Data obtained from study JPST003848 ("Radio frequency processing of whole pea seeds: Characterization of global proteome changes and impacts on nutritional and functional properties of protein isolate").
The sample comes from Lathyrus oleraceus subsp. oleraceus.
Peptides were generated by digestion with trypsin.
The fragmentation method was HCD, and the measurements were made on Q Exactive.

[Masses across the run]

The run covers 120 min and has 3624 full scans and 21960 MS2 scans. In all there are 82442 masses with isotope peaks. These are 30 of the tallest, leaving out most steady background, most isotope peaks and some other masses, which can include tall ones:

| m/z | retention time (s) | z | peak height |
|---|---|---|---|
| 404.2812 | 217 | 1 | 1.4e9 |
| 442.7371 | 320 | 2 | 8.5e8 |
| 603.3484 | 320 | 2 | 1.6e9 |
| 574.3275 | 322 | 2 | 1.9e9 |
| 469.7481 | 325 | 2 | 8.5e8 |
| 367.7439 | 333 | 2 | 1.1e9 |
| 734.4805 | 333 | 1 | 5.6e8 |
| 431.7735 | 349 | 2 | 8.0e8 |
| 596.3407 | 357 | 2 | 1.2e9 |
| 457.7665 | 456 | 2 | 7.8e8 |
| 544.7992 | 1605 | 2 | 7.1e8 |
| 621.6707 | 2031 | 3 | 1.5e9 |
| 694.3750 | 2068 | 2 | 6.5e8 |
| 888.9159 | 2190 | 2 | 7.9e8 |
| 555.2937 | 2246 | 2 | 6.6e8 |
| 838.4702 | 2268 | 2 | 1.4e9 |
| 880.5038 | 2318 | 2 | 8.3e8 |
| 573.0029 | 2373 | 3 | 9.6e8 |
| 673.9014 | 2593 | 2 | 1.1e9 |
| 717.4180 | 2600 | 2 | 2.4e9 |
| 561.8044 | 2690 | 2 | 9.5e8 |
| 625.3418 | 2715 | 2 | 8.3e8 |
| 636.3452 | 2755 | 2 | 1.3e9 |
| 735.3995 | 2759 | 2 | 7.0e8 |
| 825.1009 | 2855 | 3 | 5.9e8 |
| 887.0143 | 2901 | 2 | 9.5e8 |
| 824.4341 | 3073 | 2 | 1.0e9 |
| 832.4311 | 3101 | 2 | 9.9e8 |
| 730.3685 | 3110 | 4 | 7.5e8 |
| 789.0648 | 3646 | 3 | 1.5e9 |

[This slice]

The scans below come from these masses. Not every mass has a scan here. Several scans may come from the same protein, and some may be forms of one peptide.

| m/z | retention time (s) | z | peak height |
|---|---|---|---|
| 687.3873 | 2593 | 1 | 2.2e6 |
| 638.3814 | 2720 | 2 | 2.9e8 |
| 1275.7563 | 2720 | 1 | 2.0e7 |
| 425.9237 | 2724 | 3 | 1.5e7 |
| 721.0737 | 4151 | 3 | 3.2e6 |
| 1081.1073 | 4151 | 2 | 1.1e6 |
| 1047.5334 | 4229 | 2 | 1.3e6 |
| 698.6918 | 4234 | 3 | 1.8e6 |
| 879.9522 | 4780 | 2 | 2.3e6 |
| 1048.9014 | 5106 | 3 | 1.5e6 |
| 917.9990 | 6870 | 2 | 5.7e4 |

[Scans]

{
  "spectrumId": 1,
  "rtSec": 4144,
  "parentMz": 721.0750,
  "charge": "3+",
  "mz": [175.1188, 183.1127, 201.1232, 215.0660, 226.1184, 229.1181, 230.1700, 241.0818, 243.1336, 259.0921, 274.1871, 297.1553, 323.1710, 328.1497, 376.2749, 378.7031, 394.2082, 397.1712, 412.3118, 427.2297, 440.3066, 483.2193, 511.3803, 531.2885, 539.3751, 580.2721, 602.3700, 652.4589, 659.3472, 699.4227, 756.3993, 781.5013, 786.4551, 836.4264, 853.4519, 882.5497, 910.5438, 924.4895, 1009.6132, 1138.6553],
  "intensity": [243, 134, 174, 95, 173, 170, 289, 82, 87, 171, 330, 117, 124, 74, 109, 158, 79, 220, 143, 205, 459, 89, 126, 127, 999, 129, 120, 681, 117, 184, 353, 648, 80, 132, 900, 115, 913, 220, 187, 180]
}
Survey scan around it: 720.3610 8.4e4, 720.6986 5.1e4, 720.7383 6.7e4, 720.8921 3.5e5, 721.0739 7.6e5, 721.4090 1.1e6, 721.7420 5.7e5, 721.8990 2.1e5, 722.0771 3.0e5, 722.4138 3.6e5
Top candidate: [TMT6plex]-PLVIEEVEVAPPQAGEVR, very strong, 99%
From: Alcohol dehydrogenase 1 (KIW84_052486, A0A9D5AHH6)
Ion assignments:
b3+ 539.3751
b6+ 910.5438
y8+ 853.4519
b4+ 652.4589
b5+ 781.5013
b2+ 440.3066
y7+ 756.3993
y2+ 274.1871
tag ion 230.1700
y1+ 175.1188
y9+ 924.4895
y8++ 427.2297
b7+ 1009.6132
b8+ 1138.6553
int EV-CO 201.1232
int PQ 226.1184
int EE 259.0921
int EV 229.1181
y7++ 378.7031
a2+ 412.3118
y8-NH3+ 836.4264
int PPQAGE 580.2721
y5+ 531.2885
a3+ 511.3803
int PPQ 323.1710
int PQA 297.1553
y6+ 659.3472
a6+ 882.5497
int PQAGE 483.2193
int IE 243.1336
int EE-H2O 241.0818
int APPQ 394.2082

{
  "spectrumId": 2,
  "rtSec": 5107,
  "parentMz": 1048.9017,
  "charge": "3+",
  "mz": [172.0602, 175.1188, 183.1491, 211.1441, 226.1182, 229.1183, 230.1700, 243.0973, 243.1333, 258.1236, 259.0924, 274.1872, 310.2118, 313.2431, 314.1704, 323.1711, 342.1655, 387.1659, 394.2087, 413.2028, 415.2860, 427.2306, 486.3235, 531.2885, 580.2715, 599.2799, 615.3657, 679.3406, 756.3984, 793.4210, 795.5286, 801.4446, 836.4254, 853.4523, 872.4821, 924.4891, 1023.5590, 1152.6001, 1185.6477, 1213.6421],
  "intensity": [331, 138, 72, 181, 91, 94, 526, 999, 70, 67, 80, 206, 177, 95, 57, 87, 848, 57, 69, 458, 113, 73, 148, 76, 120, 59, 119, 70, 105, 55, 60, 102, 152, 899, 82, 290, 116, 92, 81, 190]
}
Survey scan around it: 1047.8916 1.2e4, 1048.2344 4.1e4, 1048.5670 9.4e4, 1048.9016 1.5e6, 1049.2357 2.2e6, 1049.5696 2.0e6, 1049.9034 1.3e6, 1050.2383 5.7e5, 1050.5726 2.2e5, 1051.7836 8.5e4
Top candidate: [TMT6plex]-AAVAWEAGK[Succinyl]PLVIEEVEVAPPQAGEVR, weak, 40% or something unlisted, weak, 60%
From: Alcohol dehydrogenase 1 (KIW84_052486, A0A9D5AHH6), if the peptide is right
Ion assignments:
y8+ 853.4523
tag ion 230.1700
y9+ 924.4891
y2+ 274.1872
b9+ 1213.6421
int PLV 310.2118
y8-NH3+ 836.4254
y1+ 175.1188
int PPQAGE 580.2715
y10+ 1023.5590
y7+ 756.3984
y11+ 1152.6001
int PPQ 323.1711
a9+ 1185.6477
y5+ 531.2885
y8++ 427.2306
int APPQ 394.2087
int AWE 387.1659

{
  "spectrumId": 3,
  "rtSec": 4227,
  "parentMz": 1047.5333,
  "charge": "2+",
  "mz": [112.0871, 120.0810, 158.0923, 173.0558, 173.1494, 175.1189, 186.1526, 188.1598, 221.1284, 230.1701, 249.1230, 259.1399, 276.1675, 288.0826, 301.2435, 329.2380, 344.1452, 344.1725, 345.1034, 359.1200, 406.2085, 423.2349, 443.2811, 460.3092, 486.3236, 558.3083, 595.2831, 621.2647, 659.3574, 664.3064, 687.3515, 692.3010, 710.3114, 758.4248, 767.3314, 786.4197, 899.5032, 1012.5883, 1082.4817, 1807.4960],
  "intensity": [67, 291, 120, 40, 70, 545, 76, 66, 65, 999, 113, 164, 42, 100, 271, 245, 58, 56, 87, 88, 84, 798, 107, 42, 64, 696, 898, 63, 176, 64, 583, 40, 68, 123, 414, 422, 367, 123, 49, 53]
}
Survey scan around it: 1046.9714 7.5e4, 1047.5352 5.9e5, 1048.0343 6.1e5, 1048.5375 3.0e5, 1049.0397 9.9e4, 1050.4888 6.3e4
Top candidate: [TMT6plex]-VNDEVLLLSDGN[Deamidated]GDFTR, very strong, 99%
From: Glutaredoxin-dependent peroxiredoxin (KIW84_031438, A0A9D5AXF8)
Ion assignments:
tag ion 230.1701
y5+ 595.2831
y3+ 423.2349
b3+ 558.3083
b4+ 687.3515
y1+ 175.1189
b5+ 786.4197
y7+ 767.3314
b6+ 899.5032
immonium F 120.0810
a1+ 301.2435
b1+ 329.2380
a4+ 659.3574
y2-NH3+ 259.1399
a5+ 758.4248
b7+ 1012.5883
y1-NH3+ 158.0923
int FT 249.1230
b2+ 443.2811
int DGN[Deamidated] 288.0826
int NDE 359.1200
int DGN[Deamidated]G 345.1034
y3-NH3+ 406.2085
y6+ 710.3114
immonium R-NH3 112.0871
int FT-CO 221.1284
int DEV 344.1452
y10+ 1082.4817
y2+ 276.1675
y6-H2O+ 692.3010
int DG 173.0558

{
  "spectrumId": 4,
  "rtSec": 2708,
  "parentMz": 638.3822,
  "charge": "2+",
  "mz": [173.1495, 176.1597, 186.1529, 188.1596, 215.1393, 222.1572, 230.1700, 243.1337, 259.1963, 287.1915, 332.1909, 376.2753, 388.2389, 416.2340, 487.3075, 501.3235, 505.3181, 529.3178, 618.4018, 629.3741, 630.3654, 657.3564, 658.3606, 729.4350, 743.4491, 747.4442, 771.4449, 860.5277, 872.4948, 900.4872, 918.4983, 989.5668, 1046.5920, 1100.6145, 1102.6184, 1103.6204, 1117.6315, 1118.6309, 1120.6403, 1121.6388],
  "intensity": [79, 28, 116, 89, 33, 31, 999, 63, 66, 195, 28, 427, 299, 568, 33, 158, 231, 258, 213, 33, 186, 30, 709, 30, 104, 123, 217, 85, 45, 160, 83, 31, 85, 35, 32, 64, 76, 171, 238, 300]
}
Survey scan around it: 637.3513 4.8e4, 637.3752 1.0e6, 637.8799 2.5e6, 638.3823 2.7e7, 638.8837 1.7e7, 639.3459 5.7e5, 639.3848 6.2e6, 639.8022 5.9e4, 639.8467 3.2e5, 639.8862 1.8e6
Top candidate: [TMT6plex]-GELELEK[TMT6plex], very strong, 99%
From: Alcohol dehydrogenase 1 (KIW84_052486, A0A9D5AHH6)
Ion assignments:
tag ion 230.1700
b4+ 658.3606
b2+ 416.2340
y1+ 376.2753
a2+ 388.2389
b3+ 529.3178
y2+ 505.3181
b5+ 771.4449
y3+ 618.4018
b1+ 287.1915
a4+ 630.3654
b6+ 900.4872
a3+ 501.3235
y4+ 747.4442
a5+ 743.4491
y5+ 860.5277
a1+ 259.1963
int EL 243.1337
a6+ 872.4948
y2-H2O+ 487.3075
parent-H2O++ 629.3741
int EL-CO 215.1393
y6+ 989.5668
y4-H2O+ 729.4350

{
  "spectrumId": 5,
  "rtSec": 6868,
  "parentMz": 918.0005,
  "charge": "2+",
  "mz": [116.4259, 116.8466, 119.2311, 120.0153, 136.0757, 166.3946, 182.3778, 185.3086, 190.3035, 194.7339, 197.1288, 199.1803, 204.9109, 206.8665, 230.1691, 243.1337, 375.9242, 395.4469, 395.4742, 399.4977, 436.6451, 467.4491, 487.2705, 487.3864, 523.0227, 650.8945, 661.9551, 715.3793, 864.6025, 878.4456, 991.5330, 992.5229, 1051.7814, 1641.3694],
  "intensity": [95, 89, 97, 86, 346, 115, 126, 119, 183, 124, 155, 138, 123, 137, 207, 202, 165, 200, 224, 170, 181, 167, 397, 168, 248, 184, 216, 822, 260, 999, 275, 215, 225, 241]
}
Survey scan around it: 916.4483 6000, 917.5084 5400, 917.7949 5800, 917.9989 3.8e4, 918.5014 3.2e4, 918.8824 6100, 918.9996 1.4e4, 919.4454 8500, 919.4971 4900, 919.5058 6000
Top candidate: [TMT6plex]-QEIDYLLELIDEI, strong, 90%
From: Dolichyl-diphosphooligosaccharide--protein glycosyltransferase subunit 1 (KIW84_050278, A0A9D4WIR9)
Ion assignments:
b5+ 878.4456
b4+ 715.3793
b2+ 487.2705
immonium Y 136.0757
b6+ 991.5330
tag ion 230.1691
y2-H2O+ 243.1337

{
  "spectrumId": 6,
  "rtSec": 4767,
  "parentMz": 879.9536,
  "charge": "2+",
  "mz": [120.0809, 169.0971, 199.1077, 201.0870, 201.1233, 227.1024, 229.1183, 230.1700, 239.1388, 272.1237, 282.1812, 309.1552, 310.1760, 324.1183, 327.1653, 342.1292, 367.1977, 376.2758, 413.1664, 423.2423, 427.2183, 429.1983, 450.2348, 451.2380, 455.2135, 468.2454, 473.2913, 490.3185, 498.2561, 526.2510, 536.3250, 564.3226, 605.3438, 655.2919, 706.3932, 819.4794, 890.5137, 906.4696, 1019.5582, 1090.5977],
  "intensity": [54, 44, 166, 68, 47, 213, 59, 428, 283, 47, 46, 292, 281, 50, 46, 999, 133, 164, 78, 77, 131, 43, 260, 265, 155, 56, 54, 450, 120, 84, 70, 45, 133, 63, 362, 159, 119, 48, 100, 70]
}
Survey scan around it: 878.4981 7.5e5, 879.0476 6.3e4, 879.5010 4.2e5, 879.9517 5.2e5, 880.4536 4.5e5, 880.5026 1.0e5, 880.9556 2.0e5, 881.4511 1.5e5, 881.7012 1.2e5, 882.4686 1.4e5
Top candidate: unassigned

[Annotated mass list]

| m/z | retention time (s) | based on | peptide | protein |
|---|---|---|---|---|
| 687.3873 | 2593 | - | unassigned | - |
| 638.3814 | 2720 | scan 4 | [TMT6plex]-GELELEK[TMT6plex] | Alcohol dehydrogenase 1 (A0A9D5AHH6) |
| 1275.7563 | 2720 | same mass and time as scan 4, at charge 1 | [TMT6plex]-GELELEK[TMT6plex] | Alcohol dehydrogenase 1 (A0A9D5AHH6) |
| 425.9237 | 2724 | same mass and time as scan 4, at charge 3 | [TMT6plex]-GELELEK[TMT6plex] | Alcohol dehydrogenase 1 (A0A9D5AHH6) |
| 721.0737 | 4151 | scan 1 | [TMT6plex]-PLVIEEVEVAPPQAGEVR | Alcohol dehydrogenase 1 (A0A9D5AHH6) |
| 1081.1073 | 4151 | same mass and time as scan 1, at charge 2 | [TMT6plex]-PLVIEEVEVAPPQAGEVR | Alcohol dehydrogenase 1 (A0A9D5AHH6) |
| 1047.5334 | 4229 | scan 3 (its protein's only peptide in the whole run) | [TMT6plex]-VNDEVLLLSDGN[Deamidated]GDFTR | Glutaredoxin-dependent peroxiredoxin (A0A9D5AXF8) (rests on one peptide) |
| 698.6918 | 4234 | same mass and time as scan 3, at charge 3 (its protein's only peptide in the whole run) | [TMT6plex]-VNDEVLLLSDGN[Deamidated]GDFTR | Glutaredoxin-dependent peroxiredoxin (A0A9D5AXF8) (rests on one peptide) |
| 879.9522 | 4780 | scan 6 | unassigned | - |
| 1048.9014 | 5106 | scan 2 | [TMT6plex]-AAVAWEAGK[Succinyl]PLVIEEVEVAPPQAGEVR (only a guess) | Alcohol dehydrogenase 1 (A0A9D5AHH6), if the peptide is right |
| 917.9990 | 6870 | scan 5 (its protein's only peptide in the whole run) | [TMT6plex]-QEIDYLLELIDEI | Dolichyl-diphosphooligosaccharide--protein glycosyltransferase subunit 1 (A0A9D4WIR9) (rests on one peptide) |

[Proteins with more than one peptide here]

- Scans 1 and 4: 2 peptides of Alcohol dehydrogenase 1 (KIW84_052486, A0A9D5AHH6). These scans cover residues 23-40 and 343-349 of its 381 residues. Scan 2 may belong here too.